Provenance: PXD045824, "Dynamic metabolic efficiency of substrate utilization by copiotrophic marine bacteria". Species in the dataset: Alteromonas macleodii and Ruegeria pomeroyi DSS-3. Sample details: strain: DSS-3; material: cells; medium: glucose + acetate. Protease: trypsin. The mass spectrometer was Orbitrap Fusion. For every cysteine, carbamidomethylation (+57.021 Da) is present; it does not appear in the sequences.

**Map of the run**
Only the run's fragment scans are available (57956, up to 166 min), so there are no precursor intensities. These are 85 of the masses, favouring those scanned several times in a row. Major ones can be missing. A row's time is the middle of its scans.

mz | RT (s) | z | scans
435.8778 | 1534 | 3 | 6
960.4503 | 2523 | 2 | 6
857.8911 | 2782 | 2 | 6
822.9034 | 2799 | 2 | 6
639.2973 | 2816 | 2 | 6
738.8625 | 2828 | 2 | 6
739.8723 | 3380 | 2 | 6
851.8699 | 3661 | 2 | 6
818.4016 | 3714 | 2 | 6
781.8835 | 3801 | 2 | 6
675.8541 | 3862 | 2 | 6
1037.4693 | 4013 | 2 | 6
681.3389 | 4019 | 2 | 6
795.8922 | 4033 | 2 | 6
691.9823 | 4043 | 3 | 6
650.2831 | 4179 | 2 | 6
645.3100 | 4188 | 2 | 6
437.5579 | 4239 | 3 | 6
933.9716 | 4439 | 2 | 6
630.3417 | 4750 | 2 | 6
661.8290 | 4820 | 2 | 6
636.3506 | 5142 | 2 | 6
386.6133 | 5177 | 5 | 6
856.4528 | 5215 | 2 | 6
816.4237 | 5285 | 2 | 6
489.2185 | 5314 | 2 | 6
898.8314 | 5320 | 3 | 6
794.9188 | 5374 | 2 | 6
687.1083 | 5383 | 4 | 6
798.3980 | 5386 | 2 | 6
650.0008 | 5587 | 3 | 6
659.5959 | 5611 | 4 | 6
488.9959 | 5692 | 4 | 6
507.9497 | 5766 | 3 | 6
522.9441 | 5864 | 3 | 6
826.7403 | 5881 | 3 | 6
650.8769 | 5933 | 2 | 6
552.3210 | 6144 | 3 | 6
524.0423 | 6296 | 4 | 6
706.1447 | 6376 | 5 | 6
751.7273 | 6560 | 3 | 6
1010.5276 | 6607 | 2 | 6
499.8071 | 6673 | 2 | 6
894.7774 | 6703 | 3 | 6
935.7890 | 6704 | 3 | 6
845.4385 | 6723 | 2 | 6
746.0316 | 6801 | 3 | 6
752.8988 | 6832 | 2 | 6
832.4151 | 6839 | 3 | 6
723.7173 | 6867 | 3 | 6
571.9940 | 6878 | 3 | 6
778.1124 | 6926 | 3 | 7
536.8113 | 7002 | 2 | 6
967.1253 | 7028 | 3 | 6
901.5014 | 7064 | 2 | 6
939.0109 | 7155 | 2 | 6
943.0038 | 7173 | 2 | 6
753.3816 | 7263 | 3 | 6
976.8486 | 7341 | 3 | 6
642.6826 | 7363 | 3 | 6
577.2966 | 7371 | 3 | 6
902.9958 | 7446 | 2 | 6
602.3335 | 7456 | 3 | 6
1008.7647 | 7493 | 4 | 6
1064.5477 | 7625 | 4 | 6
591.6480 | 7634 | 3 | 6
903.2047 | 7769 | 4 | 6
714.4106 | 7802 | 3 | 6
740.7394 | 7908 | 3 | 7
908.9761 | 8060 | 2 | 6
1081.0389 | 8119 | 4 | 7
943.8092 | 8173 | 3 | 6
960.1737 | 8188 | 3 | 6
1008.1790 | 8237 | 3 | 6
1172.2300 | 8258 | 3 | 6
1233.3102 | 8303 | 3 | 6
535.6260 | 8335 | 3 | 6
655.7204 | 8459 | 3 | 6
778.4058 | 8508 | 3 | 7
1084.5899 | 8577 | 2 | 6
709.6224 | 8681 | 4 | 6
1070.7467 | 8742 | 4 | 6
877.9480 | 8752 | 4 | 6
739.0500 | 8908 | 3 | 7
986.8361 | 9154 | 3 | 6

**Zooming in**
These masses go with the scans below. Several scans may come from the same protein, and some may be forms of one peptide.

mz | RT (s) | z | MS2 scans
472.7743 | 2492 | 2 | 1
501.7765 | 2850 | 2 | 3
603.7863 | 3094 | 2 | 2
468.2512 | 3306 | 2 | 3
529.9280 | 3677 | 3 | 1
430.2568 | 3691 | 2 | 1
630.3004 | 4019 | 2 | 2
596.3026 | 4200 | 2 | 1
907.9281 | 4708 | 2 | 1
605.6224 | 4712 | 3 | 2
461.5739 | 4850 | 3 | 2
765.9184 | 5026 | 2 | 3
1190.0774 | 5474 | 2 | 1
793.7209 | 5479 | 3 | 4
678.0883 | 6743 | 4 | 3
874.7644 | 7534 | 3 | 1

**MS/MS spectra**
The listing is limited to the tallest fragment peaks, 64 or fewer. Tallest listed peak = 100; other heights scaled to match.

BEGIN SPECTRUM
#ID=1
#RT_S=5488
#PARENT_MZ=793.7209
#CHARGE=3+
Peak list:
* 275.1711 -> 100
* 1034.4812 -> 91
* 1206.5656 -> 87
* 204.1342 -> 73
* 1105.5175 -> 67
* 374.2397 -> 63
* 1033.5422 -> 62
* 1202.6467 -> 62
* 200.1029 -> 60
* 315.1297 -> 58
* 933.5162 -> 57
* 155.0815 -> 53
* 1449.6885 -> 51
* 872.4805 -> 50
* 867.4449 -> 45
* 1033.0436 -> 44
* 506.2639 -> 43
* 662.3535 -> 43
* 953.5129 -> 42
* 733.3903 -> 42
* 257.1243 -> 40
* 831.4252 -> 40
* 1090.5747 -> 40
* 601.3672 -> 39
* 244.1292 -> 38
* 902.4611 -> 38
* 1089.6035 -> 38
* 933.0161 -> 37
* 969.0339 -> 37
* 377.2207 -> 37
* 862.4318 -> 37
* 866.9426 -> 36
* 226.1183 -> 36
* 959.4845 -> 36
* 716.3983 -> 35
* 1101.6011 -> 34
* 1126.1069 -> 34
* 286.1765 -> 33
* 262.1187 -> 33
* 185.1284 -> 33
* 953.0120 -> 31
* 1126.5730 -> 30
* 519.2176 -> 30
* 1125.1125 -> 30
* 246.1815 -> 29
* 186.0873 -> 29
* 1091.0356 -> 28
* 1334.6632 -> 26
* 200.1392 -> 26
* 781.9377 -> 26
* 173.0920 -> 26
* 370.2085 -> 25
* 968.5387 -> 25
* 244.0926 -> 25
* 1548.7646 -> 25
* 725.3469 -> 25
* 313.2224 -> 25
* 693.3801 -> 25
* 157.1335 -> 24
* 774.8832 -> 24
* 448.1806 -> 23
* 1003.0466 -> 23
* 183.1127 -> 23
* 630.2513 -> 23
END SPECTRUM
What each peak is: 246.1815 y2, 377.2207 y3, 506.2639 y4, 662.3535 y6, 733.3903 y7, 862.4318 y8, 1034.4812 y10, 1105.5175 y11, 1206.5656 y12, 1334.6632 y13, 1449.6885 y14, 725.3469 y14^2, 1548.7646 y15, 774.8832 y15^2, 831.4252 y16^2, 866.9426 y17^2, 902.4611 y18^2, 959.4845 y19^2, 200.1029 b3, 315.1297 b4, 630.2513 b7-NH3, 244.0926 AGD internal, 257.1243 NAA internal, 370.2085 NAAL internal, 448.1806 ADFN internal, 867.4449 y17^2 13C
What it could be:
1. GAADFNAALVDKTAGDEAGVEMVK [near certain]
From: Sulfonate ABC transporter, periplasmic sulfonate-binding protein (SPO3620, Q5LME3)
Probably co-isolated: KAIEAPLRQIAENAGVDGAVVAGK [z=3] - 200.1392 b2, 204.1342 y2, 275.1711 y3, 313.2224 b3, 374.2397 y4, 601.3672 y7, 716.3983 y8, 872.4805 y10

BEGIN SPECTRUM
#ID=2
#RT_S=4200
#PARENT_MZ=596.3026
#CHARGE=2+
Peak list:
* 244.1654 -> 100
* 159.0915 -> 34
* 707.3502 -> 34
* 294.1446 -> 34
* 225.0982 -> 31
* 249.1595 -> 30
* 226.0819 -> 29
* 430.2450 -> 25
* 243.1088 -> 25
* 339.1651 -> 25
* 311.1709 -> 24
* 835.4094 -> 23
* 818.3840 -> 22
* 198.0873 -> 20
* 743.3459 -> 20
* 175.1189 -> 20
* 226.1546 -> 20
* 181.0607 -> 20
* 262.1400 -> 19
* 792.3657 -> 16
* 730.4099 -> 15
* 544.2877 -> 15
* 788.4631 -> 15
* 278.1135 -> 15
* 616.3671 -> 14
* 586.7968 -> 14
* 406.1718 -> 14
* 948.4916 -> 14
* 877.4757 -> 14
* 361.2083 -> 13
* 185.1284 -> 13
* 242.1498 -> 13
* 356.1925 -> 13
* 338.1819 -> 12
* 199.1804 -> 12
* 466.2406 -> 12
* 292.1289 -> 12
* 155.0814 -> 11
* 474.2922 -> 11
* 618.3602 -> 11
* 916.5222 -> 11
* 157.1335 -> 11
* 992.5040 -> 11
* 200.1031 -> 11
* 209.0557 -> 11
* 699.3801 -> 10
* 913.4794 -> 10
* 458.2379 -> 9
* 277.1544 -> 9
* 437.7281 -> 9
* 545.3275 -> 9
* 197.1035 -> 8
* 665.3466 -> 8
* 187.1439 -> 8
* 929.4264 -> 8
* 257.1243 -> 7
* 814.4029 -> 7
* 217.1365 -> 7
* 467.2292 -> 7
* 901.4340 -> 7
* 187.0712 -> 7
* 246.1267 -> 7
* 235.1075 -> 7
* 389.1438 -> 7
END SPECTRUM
Against scan 1, the neutral mass is about 1187.55 Da lighter. Recurring here: that scan's b3. Shifted by that mass: that scan's y14 to 262.1400 (y2 here), y15 to 361.2083 (y3 here).
What each peak is: 262.1400 y2, 361.2083 y3, 474.2922 y4, 545.3275 y5, 616.3671 y6, 730.4099 y7, 877.4757 y8, 992.5040 y9, 200.1031 b3
What it could be:
1. GAADFNAALVDK [very likely]
From: Sulfonate ABC transporter, periplasmic sulfonate-binding protein (SPO3620, Q5LME3)
Probably co-isolated: QNIQYNWPK [z=2] - 243.1088 b2, 244.1654 y2, 356.1925 b3, 430.2450 y3, 544.2877 y4, 707.3502 y5, 835.4094 y6, 948.4916 y7

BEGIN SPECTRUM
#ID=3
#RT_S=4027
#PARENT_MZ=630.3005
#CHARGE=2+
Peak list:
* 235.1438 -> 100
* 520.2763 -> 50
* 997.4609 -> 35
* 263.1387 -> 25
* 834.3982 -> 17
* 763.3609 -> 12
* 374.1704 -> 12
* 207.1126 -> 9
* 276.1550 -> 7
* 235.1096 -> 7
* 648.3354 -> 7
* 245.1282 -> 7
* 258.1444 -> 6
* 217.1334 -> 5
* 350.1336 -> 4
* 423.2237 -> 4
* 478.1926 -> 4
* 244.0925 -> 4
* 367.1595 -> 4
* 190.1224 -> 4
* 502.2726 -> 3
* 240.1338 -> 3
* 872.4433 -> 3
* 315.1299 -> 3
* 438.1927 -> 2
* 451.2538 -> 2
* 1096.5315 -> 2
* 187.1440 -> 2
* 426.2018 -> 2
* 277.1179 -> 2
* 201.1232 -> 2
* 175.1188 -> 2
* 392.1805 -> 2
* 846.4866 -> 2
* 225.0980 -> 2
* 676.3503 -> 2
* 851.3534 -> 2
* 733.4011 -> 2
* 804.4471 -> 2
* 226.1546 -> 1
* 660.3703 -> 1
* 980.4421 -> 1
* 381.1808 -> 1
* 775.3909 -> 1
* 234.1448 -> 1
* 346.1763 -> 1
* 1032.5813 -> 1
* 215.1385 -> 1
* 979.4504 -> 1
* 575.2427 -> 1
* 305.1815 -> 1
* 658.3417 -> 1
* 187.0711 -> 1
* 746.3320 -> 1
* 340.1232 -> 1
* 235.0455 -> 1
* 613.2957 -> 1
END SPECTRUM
What each peak is: 276.1550 y2, 423.2237 y3, 520.2763 y4, 648.3354 y5, 763.3609 y6, 834.3982 y7, 997.4609 y8, 1096.5315 y9, 263.1387 b2, 426.2018 b3, 258.1444 y2-H2O, 746.3320 y6-NH3, 979.4504 y8-H2O, 980.4421 y8-NH3, 245.1282 b2-H2O, 235.1438 a2, 187.0711 AD internal, 207.1126 YA-CO internal, 235.1096 YA internal, 244.0925 DQ internal, 277.1179 FE internal, 315.1299 ADQ internal, 350.1336 YAD internal, 374.1704 PFE internal, 478.1926 YADQ internal
What it could be:
1. YVYADQPFEK [near certain]
From: Sulfonate ABC transporter, periplasmic sulfonate-binding protein (SPO3620, Q5LME3)
Probably co-isolated: HSDIAELRDTTEEDPKELEASK [z=4] - 225.0980 b2, 234.1448 y2, 305.1815 y3, 340.1232 b3, 676.3503 y6, 804.4471 y7

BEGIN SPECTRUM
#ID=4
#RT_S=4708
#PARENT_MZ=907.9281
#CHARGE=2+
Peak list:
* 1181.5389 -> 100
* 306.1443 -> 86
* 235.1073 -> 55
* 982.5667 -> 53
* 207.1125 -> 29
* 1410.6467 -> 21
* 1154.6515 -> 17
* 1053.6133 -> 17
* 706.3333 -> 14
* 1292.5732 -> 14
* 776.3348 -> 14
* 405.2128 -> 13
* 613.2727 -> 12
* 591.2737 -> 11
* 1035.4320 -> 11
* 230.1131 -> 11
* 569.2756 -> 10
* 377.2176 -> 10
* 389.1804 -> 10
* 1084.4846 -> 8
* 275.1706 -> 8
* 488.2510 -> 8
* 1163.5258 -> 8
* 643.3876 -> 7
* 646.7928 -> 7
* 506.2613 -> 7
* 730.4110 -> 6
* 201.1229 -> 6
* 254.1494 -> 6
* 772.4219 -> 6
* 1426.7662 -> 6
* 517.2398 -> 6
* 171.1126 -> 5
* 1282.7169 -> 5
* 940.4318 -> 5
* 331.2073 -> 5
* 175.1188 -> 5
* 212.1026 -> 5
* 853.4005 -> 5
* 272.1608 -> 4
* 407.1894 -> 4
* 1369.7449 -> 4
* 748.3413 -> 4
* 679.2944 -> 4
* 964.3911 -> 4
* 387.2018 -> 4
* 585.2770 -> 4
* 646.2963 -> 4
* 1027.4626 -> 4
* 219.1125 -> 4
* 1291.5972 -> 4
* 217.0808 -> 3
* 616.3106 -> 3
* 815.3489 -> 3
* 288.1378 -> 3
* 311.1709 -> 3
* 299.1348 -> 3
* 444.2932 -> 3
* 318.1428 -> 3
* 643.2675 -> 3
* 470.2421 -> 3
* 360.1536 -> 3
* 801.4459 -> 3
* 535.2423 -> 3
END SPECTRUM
What each peak is: 275.1706 y3, 569.2756 y5, 706.3333 y6, 853.4005 y7, 940.4318 y8, 1027.4626 y9, 1084.4846 y10, 1181.5389 y11, 591.2737 y11^2, 1410.6467 y13, 235.1073 b2, 306.1443 b3, 405.2128 b4, 506.2613 b5, 201.1229 y2-NH3, 389.1804 y4-NH3, 1163.5258 y11-H2O, 1291.5972 y12-H2O, 1292.5732 y12-NH3, 646.2963 y12-H2O^2, 646.7928 y12-NH3^2, 387.2018 b4-H2O, 488.2510 b5-H2O, 616.3106 b6-H2O, 207.1125 a2, 377.2176 a4, 171.1126 AV internal, 212.1026 TQ-H2O internal, 219.1125 FA internal, 230.1131 TQ internal, 254.1494 AVT-H2O internal, 272.1608 AVT internal, 613.2727 PGSSFH internal
What it could be:
1. SFAVTQPGSSFHYMGAK [near certain]
From: Sulfonate ABC transporter, periplasmic sulfonate-binding protein (SPO3620, Q5LME3)
Probably co-isolated: ATDTGSQTAPLEAQLGVR [z=2] - 175.1188 y1, 331.2073 y3, 444.2932 y4, 643.3876 y6, 982.5667 y9, 1154.6515 y11, 1282.7169 y12, 1369.7449 y13, 1426.7662 y14

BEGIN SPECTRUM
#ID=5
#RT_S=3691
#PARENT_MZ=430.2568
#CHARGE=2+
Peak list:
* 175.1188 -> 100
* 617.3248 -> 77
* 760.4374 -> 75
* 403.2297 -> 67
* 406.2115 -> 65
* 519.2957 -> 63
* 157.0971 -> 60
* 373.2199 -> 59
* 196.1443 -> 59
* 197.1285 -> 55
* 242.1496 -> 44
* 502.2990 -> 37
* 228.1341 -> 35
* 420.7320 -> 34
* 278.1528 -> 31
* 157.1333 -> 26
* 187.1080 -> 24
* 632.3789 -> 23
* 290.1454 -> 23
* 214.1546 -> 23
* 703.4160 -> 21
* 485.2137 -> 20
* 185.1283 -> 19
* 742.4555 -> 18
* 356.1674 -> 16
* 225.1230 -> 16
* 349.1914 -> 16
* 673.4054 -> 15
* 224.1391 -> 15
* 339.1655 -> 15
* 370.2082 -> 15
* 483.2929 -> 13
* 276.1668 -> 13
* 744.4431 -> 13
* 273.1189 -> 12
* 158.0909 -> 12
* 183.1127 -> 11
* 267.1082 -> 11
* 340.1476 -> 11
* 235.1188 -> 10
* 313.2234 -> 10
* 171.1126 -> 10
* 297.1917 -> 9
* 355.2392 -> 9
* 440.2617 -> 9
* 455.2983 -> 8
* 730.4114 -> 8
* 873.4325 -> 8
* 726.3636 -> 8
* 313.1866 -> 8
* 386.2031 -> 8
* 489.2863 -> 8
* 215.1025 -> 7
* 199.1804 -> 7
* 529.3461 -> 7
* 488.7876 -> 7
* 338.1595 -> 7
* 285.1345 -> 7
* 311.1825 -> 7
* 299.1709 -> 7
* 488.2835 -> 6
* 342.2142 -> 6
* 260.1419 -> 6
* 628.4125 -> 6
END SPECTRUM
What each peak is: 278.1528 y2, 349.1914 y3, 406.2115 y4, 519.2957 y5, 632.3789 y6, 703.4160 y7, 760.4374 y8, 157.0971 b2, 228.1341 b3, 260.1419 y2-H2O, 242.1496 GAI internal
What it could be:
1. VGAIIGAMK [near certain]
From: Sulfonate ABC transporter, periplasmic sulfonate-binding protein (SPO3620, Q5LME3)

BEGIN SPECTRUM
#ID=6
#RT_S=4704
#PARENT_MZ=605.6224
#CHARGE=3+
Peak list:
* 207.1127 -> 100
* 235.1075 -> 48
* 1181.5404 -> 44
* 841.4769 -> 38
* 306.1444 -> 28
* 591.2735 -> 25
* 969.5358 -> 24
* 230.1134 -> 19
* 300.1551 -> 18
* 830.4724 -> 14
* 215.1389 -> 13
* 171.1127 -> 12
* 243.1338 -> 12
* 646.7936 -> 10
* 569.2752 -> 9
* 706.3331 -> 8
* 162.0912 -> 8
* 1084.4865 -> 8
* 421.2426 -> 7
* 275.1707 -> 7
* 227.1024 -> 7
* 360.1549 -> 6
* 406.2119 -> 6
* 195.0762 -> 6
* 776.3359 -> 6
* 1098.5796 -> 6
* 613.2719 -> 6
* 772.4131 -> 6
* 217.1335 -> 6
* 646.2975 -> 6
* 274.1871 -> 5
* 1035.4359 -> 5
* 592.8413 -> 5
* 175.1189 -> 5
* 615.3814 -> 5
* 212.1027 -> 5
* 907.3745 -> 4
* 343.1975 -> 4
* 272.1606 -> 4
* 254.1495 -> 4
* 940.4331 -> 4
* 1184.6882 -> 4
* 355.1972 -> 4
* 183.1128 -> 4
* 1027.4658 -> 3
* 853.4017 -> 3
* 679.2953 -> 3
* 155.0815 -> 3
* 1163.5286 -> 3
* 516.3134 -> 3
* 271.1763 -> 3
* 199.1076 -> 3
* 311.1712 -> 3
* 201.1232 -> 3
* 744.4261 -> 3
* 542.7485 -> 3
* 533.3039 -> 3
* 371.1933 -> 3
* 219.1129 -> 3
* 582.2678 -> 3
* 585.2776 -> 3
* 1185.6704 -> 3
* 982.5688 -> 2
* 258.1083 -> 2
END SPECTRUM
Same neutral mass as scan 4, in a different charge state and at about the same time. Shared peaks include scan 4's y5, y6, y7, y8, y9, y10, y11 and y11^2.
What each peak is: 275.1707 y3, 406.2119 y4, 569.2752 y5, 706.3331 y6, 853.4017 y7, 940.4331 y8, 1027.4658 y9, 1084.4865 y10, 542.7485 y10^2, 1181.5404 y11, 591.2735 y11^2, 235.1075 b2, 306.1444 b3, 201.1232 y2-NH3, 1163.5286 y11-H2O, 582.2678 y11-H2O^2, 646.2975 y12-H2O^2, 646.7936 y12-NH3^2, 207.1127 a2, 155.0815 PG internal, 171.1127 AV internal, 212.1027 TQ-H2O internal, 219.1129 FA internal, 230.1134 TQ internal, 254.1495 AVT-H2O internal, 272.1606 AVT internal, 613.2719 PGSSFH internal
What it could be:
1. SFAVTQPGSSFHYMGAK [near certain]
From: Sulfonate ABC transporter, periplasmic sulfonate-binding protein (SPO3620, Q5LME3)

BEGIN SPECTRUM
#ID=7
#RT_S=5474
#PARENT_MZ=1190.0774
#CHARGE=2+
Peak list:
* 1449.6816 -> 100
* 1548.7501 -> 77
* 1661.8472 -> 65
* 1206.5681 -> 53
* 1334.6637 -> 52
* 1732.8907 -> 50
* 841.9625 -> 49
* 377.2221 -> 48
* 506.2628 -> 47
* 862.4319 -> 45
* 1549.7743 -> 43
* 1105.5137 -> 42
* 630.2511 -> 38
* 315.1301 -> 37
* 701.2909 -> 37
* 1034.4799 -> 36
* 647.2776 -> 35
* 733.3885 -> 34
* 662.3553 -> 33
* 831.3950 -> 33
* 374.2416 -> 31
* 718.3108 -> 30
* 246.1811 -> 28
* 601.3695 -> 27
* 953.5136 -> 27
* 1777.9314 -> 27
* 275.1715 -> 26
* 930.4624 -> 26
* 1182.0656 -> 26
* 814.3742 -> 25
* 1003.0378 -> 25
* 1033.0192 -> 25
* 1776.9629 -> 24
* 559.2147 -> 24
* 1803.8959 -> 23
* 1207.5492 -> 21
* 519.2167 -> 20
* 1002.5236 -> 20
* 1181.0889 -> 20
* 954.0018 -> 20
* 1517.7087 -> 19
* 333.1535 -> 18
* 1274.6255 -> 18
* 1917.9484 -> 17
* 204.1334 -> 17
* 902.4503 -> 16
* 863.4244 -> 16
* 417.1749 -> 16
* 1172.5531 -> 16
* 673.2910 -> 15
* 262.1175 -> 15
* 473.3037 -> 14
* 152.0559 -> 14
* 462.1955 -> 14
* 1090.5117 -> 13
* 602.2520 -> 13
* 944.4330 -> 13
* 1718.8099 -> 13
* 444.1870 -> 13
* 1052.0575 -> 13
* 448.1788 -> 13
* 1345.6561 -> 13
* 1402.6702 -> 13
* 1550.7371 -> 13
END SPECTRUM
The same neutral mass as scan 1, at another charge and at about the same time. Recurring here: scan 1's y8, y10, y11, y12, y13, y14, y15 and y18^2.
What each peak is: 246.1811 y2, 377.2221 y3, 506.2628 y4, 662.3553 y6, 733.3885 y7, 862.4319 y8, 1034.4799 y10, 1105.5137 y11, 1206.5681 y12, 1334.6637 y13, 1449.6816 y14, 1548.7501 y15, 1661.8472 y16, 1732.8907 y17, 1803.8959 y18, 902.4503 y18^2, 1917.9484 y19, 1033.0192 y20^2, 1090.5117 y21^2, 315.1301 b4, 462.1955 b5, 647.2776 b7, 718.3108 b8, 831.3950 b9, 930.4624 b10, 1274.6255 b13, 1345.6561 b14, 1402.6702 b15, 1517.7087 b16, 444.1870 b5-H2O, 559.2147 b6-NH3, 630.2511 b7-NH3, 701.2909 b8-NH3, 814.3742 b9-NH3, 1181.0889 precursor-H2O^2, 262.1175 FN internal, 333.1535 FNA internal, 417.1749 GVEM internal, 448.1788 ADFN internal
What it could be:
1. GAADFNAALVDKTAGDEAGVEMVK [near certain]
From: Sulfonate ABC transporter, periplasmic sulfonate-binding protein (SPO3620, Q5LME3)

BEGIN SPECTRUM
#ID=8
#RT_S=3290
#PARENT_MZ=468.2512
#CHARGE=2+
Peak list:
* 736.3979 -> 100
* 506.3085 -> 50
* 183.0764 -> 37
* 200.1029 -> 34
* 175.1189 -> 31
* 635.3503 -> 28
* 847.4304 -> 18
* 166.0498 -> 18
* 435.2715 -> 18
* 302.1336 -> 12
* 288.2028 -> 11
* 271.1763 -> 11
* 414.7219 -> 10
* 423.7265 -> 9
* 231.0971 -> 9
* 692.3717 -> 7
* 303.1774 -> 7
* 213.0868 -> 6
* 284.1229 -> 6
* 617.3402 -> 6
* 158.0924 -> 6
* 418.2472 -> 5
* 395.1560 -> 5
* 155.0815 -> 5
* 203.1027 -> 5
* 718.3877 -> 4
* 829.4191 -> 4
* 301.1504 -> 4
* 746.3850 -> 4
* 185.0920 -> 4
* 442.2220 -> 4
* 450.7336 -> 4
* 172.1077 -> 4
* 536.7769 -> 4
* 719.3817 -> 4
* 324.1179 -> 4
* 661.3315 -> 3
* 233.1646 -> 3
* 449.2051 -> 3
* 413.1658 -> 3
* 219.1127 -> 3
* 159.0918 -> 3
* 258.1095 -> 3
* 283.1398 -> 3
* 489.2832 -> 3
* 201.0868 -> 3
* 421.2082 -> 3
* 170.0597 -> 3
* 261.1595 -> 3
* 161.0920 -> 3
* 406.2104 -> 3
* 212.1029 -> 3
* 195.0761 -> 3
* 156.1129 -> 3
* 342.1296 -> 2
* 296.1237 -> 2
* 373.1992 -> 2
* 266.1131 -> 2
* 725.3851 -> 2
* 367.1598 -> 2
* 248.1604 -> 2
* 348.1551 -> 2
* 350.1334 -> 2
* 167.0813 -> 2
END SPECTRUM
What each peak is: 175.1189 y1, 288.2028 y2, 435.2715 y3, 506.3085 y4, 635.3503 y5, 736.3979 y6, 200.1029 b2, 301.1504 b3, 158.0924 y1-NH3, 271.1763 y2-NH3, 418.2472 y3-NH3, 489.2832 y4-NH3, 617.3402 y5-H2O, 718.3877 y6-H2O, 847.4304 y7-NH3, 423.7265 y7-H2O^2, 183.0764 b2-NH3, 283.1398 b3-H2O, 284.1229 b3-NH3, 413.1658 b4-NH3, 172.1077 a2, 201.0868 EA internal, 203.1027 TE-CO internal, 213.0868 TE-H2O internal, 219.1127 AF internal, 231.0971 TE internal, 233.1646 FL-CO internal, 261.1595 FL internal, 302.1336 TEA internal, 348.1551 EAF internal, 449.2051 TEAF internal
What it could be:
1. AQTEAFLR [near certain]
From: Sulfonate ABC transporter, periplasmic sulfonate-binding protein (SPO3620, Q5LME3)

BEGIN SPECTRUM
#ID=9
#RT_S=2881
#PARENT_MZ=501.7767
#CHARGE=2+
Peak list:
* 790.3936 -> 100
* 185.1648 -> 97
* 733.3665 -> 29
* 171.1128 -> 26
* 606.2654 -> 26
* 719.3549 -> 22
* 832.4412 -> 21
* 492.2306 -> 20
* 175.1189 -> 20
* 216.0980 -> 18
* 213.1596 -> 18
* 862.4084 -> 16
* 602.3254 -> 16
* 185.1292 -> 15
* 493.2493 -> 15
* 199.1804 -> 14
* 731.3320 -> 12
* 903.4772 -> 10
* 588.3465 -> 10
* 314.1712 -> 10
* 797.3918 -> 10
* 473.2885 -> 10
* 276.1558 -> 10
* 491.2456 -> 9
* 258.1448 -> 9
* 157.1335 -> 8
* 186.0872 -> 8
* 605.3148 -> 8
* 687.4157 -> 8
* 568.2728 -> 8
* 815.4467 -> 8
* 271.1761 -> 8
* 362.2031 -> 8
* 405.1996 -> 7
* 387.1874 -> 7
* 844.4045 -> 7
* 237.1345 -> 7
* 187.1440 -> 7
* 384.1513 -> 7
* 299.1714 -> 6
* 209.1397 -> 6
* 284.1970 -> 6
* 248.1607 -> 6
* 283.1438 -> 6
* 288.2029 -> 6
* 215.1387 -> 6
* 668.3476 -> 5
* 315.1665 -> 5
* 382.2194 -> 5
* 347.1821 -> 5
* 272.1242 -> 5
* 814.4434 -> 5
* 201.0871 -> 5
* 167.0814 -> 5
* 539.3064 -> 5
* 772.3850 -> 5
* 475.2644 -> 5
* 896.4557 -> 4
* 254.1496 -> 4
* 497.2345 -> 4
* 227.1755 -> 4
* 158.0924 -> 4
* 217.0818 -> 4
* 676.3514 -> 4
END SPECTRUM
What each peak is: 276.1558 y2, 405.1996 y3, 492.2306 y4, 605.3148 y5, 676.3514 y6, 733.3665 y7, 790.3936 y8, 903.4772 y9, 213.1596 b2, 258.1448 y2-H2O, 387.1874 y3-H2O, 772.3850 y8-H2O, 185.1648 a2, 157.1335 AL-CO internal, 185.1292 AL internal, 186.0872 GGA internal, 217.0818 SE internal, 299.1714 IGGA internal
What it could be:
1. VIGGALSEEK [near certain]
From: Sulfonate ABC transporter, periplasmic sulfonate-binding protein (SPO3620, Q5LME3)
Probably co-isolated: AVLIDENTK [z=2] - 171.1128 b2, 248.1607 y2, 284.1970 b3, 362.2031 y3, 491.2456 y4, 719.3549 y6, 832.4412 y7

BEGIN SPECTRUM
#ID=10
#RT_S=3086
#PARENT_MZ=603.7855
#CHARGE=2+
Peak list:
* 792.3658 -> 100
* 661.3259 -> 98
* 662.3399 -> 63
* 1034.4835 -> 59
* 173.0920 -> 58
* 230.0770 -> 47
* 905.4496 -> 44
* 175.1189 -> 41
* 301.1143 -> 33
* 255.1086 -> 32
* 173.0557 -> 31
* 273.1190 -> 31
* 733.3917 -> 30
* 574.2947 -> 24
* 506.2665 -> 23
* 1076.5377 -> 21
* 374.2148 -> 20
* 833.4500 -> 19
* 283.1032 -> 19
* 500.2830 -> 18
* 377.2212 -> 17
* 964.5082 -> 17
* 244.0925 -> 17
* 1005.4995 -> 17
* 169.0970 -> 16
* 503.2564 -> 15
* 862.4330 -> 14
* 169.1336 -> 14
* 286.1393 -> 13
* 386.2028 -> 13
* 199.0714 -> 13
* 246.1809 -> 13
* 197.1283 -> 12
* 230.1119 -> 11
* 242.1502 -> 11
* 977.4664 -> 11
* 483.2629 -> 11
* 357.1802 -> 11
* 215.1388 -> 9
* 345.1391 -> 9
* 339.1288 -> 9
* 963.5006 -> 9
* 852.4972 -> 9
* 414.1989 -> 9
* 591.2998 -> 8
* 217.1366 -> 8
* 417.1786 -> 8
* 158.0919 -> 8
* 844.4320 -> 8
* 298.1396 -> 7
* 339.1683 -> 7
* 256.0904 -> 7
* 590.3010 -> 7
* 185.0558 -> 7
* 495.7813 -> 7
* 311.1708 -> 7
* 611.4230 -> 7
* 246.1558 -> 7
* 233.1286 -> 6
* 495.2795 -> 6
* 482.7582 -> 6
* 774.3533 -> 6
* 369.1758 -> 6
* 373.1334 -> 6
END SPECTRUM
Compared with scan 7, the neutral mass is about 1172.58 Da lighter. Recurring here: that scan's y2, y3, y4, y7, y8 and y10.
What each peak is: 246.1809 y2, 377.2212 y3, 506.2665 y4, 733.3917 y7, 862.4330 y8, 977.4664 y9, 1034.4835 y10, 173.0920 b2, 230.1119 b3, 345.1391 b4, 244.0925 AGD internal, 286.1393 GVE internal, 373.1334 AGDE internal, 417.1786 GVEM internal
What it could be:
1. TAGDEAGVEMVK [very likely]
From: Sulfonate ABC transporter, periplasmic sulfonate-binding protein (SPO3620, Q5LME3)
Probably co-isolated: GDGALMSAEQAR [z=2] - 173.0557 b2, 175.1189 y1, 230.0770 b3, 246.1558 y2, 301.1143 b4, 374.2148 y3, 414.1989 b5, 503.2564 y4, 574.2947 y5, 661.3259 y6, 792.3658 y7, 905.4496 y8

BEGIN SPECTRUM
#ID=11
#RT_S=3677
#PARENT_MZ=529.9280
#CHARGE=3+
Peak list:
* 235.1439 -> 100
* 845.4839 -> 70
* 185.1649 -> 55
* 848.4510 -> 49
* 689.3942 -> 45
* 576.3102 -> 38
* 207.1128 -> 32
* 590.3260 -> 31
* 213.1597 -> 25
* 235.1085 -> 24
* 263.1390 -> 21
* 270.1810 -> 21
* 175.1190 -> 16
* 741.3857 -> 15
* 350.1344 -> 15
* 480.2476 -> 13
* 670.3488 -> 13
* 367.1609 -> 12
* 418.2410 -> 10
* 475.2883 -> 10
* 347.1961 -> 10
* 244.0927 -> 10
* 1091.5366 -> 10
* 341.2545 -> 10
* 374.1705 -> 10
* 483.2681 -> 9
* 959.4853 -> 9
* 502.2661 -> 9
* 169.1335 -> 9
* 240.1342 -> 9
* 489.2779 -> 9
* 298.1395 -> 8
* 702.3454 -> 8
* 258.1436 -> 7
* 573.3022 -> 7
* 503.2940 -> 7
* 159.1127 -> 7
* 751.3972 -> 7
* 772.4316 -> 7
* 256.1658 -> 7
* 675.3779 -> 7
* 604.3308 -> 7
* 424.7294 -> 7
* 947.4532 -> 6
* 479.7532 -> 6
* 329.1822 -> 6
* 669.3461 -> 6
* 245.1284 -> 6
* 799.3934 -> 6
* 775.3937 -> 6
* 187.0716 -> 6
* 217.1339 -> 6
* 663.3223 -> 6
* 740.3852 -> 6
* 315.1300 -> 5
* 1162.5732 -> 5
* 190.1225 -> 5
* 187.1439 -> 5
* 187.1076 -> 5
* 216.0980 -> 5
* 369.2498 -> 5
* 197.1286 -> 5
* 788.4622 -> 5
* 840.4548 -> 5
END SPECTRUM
Relative to scan 3, this peptide measures about 328.18 Da heavier. Recurring here: that scan's b2. Shifted by that mass: scan 3's y2 to 604.3308 (y5 here), y3 to 751.3972 (y6 here), y4 to 848.4510 (y7 here), y6 to 1091.5366 (y9 here), y7 to 1162.5732 (y10 here).
What each peak is: 347.1961 y3, 475.2883 y4, 604.3308 y5, 751.3972 y6, 848.4510 y7, 424.7294 y7^2, 1091.5366 y9, 1162.5732 y10, 663.3223 y11^2, 263.1390 b2, 258.1436 y2-H2O, 329.1822 y3-H2O, 959.4853 y8-NH3, 479.7532 y8-H2O^2, 480.2476 y8-NH3^2, 245.1284 b2-H2O, 235.1439 a2, 315.1300 ADQ internal, 350.1344 YAD internal, 374.1705 PFE internal, 502.2661 PFEK internal, 573.3022 PFEKA internal, 702.3454 PFEKAE internal
What it could be:
1. YVYADQPFEKAEK [near certain]
From: Sulfonate ABC transporter, periplasmic sulfonate-binding protein (SPO3620, Q5LME3)

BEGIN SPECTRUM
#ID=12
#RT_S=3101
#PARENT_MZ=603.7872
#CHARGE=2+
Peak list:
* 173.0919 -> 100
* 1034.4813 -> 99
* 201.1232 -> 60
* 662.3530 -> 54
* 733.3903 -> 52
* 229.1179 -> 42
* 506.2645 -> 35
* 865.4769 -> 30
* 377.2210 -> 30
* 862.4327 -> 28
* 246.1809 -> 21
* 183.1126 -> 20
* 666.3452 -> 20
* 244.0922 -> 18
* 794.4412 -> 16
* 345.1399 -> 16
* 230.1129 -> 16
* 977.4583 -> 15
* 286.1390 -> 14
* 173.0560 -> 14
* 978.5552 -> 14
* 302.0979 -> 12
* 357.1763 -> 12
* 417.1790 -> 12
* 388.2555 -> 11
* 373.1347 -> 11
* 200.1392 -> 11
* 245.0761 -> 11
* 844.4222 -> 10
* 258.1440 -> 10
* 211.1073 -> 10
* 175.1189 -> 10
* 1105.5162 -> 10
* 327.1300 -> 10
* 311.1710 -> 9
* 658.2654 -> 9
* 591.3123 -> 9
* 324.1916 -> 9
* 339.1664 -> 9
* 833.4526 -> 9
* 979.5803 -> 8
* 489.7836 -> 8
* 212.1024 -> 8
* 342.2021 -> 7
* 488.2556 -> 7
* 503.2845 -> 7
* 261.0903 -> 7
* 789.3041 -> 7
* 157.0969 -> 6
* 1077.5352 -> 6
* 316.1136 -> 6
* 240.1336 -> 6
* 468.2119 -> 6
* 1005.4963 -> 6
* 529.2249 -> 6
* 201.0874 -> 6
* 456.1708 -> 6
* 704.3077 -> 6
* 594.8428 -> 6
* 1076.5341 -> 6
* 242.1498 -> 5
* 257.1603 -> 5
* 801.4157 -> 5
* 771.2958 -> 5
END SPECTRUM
The same precursor as scan 10 and at about the same time. Shared peaks include scan 10's b4, y2, y3, y4, y7, y8, y9 and y10.
What each peak is: 246.1809 y2, 377.2210 y3, 506.2645 y4, 662.3530 y6, 733.3903 y7, 862.4327 y8, 977.4583 y9, 1034.4813 y10, 1105.5162 y11, 173.0919 b2, 230.1129 b3, 345.1399 b4, 488.2556 y4-H2O, 844.4222 y8-H2O, 212.1024 b3-H2O, 327.1300 b4-H2O, 456.1708 b5-H2O, 157.0969 GV internal, 173.0560 GD internal, 201.0874 EA internal, 201.1232 VE-CO internal, 211.1073 VE-H2O internal, 229.1179 VE internal, 244.0922 AGD internal, 245.0761 DE internal, 261.0903 EM internal, 286.1390 GVE internal, 302.0979 GDE internal, 316.1136 DEA internal, 357.1763 EAGV internal, 373.1347 AGDE internal, 417.1790 GVEM internal
What it could be:
1. TAGDEAGVEMVK [near certain]
From: Sulfonate ABC transporter, periplasmic sulfonate-binding protein (SPO3620, Q5LME3)

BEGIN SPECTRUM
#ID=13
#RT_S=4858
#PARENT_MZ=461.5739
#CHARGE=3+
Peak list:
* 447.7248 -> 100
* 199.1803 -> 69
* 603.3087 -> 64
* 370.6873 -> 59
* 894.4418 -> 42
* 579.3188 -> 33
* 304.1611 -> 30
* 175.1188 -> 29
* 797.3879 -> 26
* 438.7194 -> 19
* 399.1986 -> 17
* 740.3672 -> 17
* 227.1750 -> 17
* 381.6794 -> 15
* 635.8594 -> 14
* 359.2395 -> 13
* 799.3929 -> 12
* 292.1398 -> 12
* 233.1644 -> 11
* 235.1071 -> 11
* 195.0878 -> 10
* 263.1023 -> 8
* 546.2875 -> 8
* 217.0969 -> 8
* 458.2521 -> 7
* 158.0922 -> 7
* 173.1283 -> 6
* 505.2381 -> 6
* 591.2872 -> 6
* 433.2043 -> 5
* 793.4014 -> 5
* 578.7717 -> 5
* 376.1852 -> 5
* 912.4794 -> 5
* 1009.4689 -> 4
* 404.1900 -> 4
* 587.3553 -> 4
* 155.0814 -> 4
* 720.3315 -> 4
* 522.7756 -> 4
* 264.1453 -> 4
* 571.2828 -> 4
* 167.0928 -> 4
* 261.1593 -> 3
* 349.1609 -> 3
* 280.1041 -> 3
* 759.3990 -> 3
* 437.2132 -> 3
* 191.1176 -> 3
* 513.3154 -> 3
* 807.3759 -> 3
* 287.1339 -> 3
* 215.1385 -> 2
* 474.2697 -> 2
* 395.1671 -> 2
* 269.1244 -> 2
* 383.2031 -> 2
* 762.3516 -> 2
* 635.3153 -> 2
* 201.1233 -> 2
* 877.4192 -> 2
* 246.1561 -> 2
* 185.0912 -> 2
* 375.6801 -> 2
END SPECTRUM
What each peak is: 175.1188 y1, 304.1611 y2, 433.2043 y3, 546.2875 y4, 603.3087 y5, 740.3672 y6, 370.6873 y6^2, 797.3879 y7, 399.1986 y7^2, 894.4418 y8, 447.7248 y8^2, 1009.4689 y9, 505.2381 y9^2, 578.7717 y10^2, 635.3153 y11^2, 227.1750 b2, 158.0922 y1-NH3, 287.1339 y2-NH3, 877.4192 y8-NH3, 438.7194 y8-H2O^2, 199.1803 a2, 155.0814 PG internal, 167.0928 GH-CO internal, 195.0878 GH internal, 233.1644 LF-CO internal, 235.1071 FD-CO internal, 261.1593 LF internal, 263.1023 FD internal, 292.1398 PGH internal, 349.1609 PGHG internal, 376.1852 LFD internal, 437.2132 HGLE internal, 591.2872 PGHGLE internal
What it could be:
1. ILFDPGHGLEER [near certain]
From: NAD kinase (nadK, Q5LPA9)

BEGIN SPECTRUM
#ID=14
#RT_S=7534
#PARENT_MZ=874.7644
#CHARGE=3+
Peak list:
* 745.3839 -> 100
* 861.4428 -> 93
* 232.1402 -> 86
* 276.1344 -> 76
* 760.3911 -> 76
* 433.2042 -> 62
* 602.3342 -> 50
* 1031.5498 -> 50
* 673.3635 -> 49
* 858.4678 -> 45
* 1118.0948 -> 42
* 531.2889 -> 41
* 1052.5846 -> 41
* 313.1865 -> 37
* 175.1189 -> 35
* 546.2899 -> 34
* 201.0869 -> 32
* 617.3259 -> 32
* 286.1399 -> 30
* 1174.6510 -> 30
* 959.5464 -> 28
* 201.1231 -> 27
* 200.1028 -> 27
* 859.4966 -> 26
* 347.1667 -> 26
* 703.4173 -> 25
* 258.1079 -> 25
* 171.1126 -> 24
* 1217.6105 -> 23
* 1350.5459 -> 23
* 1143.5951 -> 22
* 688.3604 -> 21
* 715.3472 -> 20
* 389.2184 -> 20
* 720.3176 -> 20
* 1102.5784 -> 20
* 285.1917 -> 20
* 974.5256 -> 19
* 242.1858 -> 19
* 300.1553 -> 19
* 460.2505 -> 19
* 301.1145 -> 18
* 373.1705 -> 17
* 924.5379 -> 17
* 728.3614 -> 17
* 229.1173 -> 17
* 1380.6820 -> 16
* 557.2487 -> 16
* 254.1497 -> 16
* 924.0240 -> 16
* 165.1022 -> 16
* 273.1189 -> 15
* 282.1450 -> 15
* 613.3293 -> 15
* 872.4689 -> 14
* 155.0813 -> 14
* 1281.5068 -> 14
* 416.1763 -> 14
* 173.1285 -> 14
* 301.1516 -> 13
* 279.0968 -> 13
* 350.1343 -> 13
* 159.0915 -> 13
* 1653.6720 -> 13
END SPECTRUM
What each peak is: 175.1189 y1, 232.1402 y2, 347.1667 y3, 460.2505 y4, 531.2889 y5, 673.3635 y7, 760.3911 y8, 861.4428 y9, 974.5256 y10, 1031.5498 y11, 1102.5784 y12, 1217.6105 y13, 1380.6820 y14, 171.1126 b2, 286.1399 b3, 715.3472 b7, 273.1189 ASN internal, 301.1145 DGQ internal, 301.1516 SAAA internal, 350.1343 AYD internal
What it could be:
1. GIDGQMILASNAAYDAGLTSAAALDGR [near certain]
From: Sulfonate ABC transporter, periplasmic sulfonate-binding protein (SPO3620, Q5LME3)
Probably co-isolated: EAVEQYGSSDSGASLGDILGAALKGDN [z=3] - 201.0869 b2, 300.1553 b3, 433.2042 y4, 546.2899 y5, 617.3259 y6, 688.3604 y7, 720.3176 b6, 745.3839 y8, 858.4678 y9, 1143.5951 y12

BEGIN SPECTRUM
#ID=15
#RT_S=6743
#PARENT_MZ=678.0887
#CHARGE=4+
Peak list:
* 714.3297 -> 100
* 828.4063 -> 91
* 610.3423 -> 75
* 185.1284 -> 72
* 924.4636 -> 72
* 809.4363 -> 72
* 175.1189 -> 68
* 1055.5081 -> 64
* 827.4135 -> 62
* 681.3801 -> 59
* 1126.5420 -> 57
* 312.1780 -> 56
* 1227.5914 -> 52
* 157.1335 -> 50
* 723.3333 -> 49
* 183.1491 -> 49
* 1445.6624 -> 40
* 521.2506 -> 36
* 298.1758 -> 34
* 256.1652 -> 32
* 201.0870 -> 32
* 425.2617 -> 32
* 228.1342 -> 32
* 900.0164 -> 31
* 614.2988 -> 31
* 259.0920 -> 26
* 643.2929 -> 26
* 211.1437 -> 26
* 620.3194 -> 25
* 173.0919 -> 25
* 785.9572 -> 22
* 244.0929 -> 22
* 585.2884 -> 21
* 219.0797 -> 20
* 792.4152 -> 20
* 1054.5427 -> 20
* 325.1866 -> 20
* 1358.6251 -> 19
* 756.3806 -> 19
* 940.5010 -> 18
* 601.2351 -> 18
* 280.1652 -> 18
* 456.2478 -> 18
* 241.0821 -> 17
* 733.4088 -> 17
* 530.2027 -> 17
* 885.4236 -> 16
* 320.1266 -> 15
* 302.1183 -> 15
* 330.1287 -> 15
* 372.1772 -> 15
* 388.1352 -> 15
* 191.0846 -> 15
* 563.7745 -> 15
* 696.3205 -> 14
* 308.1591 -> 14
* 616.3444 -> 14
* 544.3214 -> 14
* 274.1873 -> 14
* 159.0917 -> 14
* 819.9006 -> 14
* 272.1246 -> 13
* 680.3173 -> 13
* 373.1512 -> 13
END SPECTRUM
What each peak is: 175.1189 y1, 312.1780 y2, 425.2617 y3, 610.3423 y5, 681.3801 y6, 809.4363 y7, 924.4636 y8, 1055.5081 y9, 1126.5420 y10, 563.7745 y10^2, 1227.5914 y11, 614.2988 y11^2, 1358.6251 y12, 1445.6624 y13, 723.3333 y13^2, 828.4063 y15^2, 885.4236 y16^2, 185.1284 b2, 256.1652 b3, 456.2478 b5, 585.2884 b6, 714.3297 b7, 827.4135 b8, 940.5010 b9, 1054.5427 b10, 792.4152 y7-NH3, 696.3205 b7-H2O, 157.1335 a2, 173.0919 TA internal, 183.1491 PL-CO internal, 191.0846 SM-CO internal, 201.0870 AE internal, 211.1437 PL internal, 219.0797 SM internal, 228.1342 IN internal, 241.0821 EE-H2O internal, 244.0929 DQ internal, 259.0920 EE internal, 272.1246 AAE internal, 280.1652 PLS-H2O internal, 298.1758 PLS internal, 302.1183 SMT-H2O internal, 320.1266 SMT internal, 325.1866 INP internal, 330.1287 AEE internal, 372.1772 EEI internal, 388.1352 EEE internal
What it could be:
1. LAAAEEEIINPLSMTAMDQAGQIHR [near certain]
From: NAD kinase (nadK, Q5LPA9)

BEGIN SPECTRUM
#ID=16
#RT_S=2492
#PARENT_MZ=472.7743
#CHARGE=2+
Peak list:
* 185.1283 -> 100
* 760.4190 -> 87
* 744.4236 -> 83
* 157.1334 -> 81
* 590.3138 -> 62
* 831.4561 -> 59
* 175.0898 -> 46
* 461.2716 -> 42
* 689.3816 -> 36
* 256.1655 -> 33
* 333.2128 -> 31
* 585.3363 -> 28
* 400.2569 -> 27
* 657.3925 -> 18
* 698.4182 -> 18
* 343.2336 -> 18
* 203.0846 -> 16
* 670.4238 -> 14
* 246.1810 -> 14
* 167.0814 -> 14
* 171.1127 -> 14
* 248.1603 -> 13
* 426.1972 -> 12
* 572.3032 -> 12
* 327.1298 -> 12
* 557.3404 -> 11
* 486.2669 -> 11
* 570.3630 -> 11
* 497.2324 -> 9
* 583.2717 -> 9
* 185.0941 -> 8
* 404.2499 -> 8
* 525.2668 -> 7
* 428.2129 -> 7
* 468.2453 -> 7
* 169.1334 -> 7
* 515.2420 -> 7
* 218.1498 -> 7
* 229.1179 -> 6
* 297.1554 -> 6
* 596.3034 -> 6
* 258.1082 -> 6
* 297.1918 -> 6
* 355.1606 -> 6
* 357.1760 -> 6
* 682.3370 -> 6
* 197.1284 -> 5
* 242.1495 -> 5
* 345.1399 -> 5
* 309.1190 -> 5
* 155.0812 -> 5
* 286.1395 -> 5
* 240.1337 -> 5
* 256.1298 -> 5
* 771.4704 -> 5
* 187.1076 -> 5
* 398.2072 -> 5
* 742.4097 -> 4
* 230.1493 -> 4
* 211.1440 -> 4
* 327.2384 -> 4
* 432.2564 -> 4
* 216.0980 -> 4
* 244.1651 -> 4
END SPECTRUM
What each peak is: 246.1810 y2, 333.2128 y3, 404.2499 y4, 461.2716 y5, 590.3138 y6, 689.3816 y7, 760.4190 y8, 831.4561 y9, 185.1283 b2, 256.1655 b3, 572.3032 y6-H2O, 742.4097 y8-H2O, 157.1334 a2, 171.1127 AV internal, 187.1076 SV internal, 216.0980 GAS internal, 229.1179 VE internal, 242.1495 AAV internal, 258.1082 EGA internal, 286.1395 VEG internal, 345.1399 EGAS internal, 357.1760 AVEG internal
What it could be:
1. IAAVEGASVK [near certain]
From: Sulfonate ABC transporter, periplasmic sulfonate-binding protein (SPO3620, Q5LME3)
Probably co-isolated: AMSSVAGPVK [z=2] - 203.0846 b2, 343.2336 y3, 400.2569 y4, 570.3630 y6, 657.3925 y7, 744.4236 y8

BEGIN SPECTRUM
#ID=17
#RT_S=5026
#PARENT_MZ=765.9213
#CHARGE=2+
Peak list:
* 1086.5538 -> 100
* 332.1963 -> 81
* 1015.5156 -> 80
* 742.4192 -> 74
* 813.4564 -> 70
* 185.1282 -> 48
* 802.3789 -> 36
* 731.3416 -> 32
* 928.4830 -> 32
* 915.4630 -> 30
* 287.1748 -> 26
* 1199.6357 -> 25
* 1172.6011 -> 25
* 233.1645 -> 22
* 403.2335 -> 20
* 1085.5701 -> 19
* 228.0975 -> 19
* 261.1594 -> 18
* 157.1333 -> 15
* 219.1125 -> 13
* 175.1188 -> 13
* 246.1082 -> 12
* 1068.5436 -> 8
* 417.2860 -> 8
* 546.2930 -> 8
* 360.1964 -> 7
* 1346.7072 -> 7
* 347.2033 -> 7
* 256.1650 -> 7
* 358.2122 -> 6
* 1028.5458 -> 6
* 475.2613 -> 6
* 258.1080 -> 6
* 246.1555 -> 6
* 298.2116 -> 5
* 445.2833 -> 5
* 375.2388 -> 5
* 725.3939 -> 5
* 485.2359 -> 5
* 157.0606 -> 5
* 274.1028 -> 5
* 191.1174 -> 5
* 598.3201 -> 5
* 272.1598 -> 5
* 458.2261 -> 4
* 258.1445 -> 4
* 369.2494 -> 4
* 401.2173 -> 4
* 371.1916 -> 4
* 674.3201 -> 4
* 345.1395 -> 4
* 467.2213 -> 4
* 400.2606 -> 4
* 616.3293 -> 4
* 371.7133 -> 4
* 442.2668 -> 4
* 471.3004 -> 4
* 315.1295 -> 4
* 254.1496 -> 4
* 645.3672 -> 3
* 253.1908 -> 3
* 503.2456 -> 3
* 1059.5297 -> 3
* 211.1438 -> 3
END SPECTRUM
What each peak is: 175.1188 y1, 246.1555 y2, 347.2033 y3, 475.2613 y4, 546.2930 y5, 645.3672 y6, 742.4192 y7, 371.7133 y7^2, 813.4564 y8, 928.4830 y9, 1015.5156 y10, 1086.5538 y11, 1199.6357 y12, 1346.7072 y13, 185.1282 b2, 332.1963 b3, 445.2833 b4, 725.3939 y7-NH3, 1068.5436 y11-H2O, 157.1333 a2, 417.2860 a4, 191.1174 AF-CO internal, 219.1125 AF internal, 233.1645 FL-CO internal, 254.1496 LAS-H2O internal, 261.1594 FL internal, 272.1598 LAS internal, 274.1028 ASD internal, 345.1395 ASDA internal, 403.2335 AFLA internal
What it could be:
1. IAFLASDAPVAQTAR [very likely]
From: NAD kinase (nadK, Q5LPA9)

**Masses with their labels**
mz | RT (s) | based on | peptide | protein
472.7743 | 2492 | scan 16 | IAAVEGASVK | Sulfonate ABC transporter, periplasmic sulfonate-binding protein (Q5LME3)
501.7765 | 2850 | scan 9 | VIGGALSEEK | Sulfonate ABC transporter, periplasmic sulfonate-binding protein (Q5LME3)
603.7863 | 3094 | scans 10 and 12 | TAGDEAGVEMVK | Sulfonate ABC transporter, periplasmic sulfonate-binding protein (Q5LME3)
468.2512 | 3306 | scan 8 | AQTEAFLR | Sulfonate ABC transporter, periplasmic sulfonate-binding protein (Q5LME3)
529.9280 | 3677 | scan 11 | YVYADQPFEKAEK | Sulfonate ABC transporter, periplasmic sulfonate-binding protein (Q5LME3)
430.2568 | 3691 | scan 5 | VGAIIGAMK | Sulfonate ABC transporter, periplasmic sulfonate-binding protein (Q5LME3)
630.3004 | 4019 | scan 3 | YVYADQPFEK | Sulfonate ABC transporter, periplasmic sulfonate-binding protein (Q5LME3)
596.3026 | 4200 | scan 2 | GAADFNAALVDK | Sulfonate ABC transporter, periplasmic sulfonate-binding protein (Q5LME3)
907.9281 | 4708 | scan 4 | SFAVTQPGSSFHYMGAK | Sulfonate ABC transporter, periplasmic sulfonate-binding protein (Q5LME3)
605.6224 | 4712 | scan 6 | SFAVTQPGSSFHYMGAK | Sulfonate ABC transporter, periplasmic sulfonate-binding protein (Q5LME3)
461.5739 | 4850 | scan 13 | ILFDPGHGLEER | nadK
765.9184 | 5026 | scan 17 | IAFLASDAPVAQTAR | nadK
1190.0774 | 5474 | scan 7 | GAADFNAALVDKTAGDEAGVEMVK | Sulfonate ABC transporter, periplasmic sulfonate-binding protein (Q5LME3)
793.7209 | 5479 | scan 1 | GAADFNAALVDKTAGDEAGVEMVK | Sulfonate ABC transporter, periplasmic sulfonate-binding protein (Q5LME3)
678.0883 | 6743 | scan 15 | LAAAEEEIINPLSMTAMDQAGQIHR | nadK
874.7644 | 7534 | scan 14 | GIDGQMILASNAAYDAGLTSAAALDGR | Sulfonate ABC transporter, periplasmic sulfonate-binding protein (Q5LME3)

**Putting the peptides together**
- Scans 1, 2, 3, 4, 5, 6, 7, 8, 9, 10, 11, 12, 14 and 16: 11 peptides of Sulfonate ABC transporter, periplasmic sulfonate-binding protein (SPO3620, Q5LME3). These scans cover residues 104-167, 174-182, 235-242, 247-270 and 275-287 of its 338 residues.
- Scans 13, 15 and 17: 3 peptides of NAD kinase (nadK, Q5LPA9). These scans cover residues 5-19, 84-108 and 235-246 of its 253 residues.